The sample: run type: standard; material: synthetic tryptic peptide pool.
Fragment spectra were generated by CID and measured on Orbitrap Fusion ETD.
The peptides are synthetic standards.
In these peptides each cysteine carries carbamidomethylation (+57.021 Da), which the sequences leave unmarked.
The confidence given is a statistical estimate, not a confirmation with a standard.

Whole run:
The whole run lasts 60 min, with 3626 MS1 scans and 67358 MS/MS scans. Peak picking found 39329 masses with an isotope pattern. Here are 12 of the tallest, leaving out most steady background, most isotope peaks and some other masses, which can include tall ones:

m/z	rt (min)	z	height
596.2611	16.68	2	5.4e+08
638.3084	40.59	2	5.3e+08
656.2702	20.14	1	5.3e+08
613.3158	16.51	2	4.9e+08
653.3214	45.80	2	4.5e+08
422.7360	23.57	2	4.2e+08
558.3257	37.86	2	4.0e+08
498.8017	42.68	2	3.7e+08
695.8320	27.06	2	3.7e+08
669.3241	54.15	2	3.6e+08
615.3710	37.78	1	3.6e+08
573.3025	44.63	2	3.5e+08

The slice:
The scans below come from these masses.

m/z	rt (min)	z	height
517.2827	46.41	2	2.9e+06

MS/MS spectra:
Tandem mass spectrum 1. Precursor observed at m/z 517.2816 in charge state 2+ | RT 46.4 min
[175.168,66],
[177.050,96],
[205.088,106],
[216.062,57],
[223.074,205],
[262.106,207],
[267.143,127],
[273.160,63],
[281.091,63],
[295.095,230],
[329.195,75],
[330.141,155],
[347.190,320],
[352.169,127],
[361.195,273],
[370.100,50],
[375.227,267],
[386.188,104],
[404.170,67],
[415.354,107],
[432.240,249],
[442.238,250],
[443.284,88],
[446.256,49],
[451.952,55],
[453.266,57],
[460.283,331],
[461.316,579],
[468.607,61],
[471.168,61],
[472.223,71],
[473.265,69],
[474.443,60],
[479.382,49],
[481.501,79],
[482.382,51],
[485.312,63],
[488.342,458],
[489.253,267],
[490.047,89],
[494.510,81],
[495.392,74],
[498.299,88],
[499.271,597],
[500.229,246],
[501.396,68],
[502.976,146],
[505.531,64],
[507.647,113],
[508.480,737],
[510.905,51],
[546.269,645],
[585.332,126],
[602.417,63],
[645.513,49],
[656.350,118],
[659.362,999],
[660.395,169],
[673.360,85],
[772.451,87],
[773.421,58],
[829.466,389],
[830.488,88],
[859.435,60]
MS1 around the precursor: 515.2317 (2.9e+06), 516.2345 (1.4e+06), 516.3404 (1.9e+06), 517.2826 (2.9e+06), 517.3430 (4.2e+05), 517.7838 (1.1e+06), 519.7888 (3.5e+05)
Leading candidate: GFGLLNAWR - very high
Marked peaks: b2 205.088 | y2 361.195 | y3 432.240 | y4 546.269 | b7-NH3 656.350 | y5 659.362 | b7 673.360 | y6 772.451 | y7 829.466 | b8 859.435

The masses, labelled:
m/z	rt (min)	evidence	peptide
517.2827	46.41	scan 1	GFGLLNAWR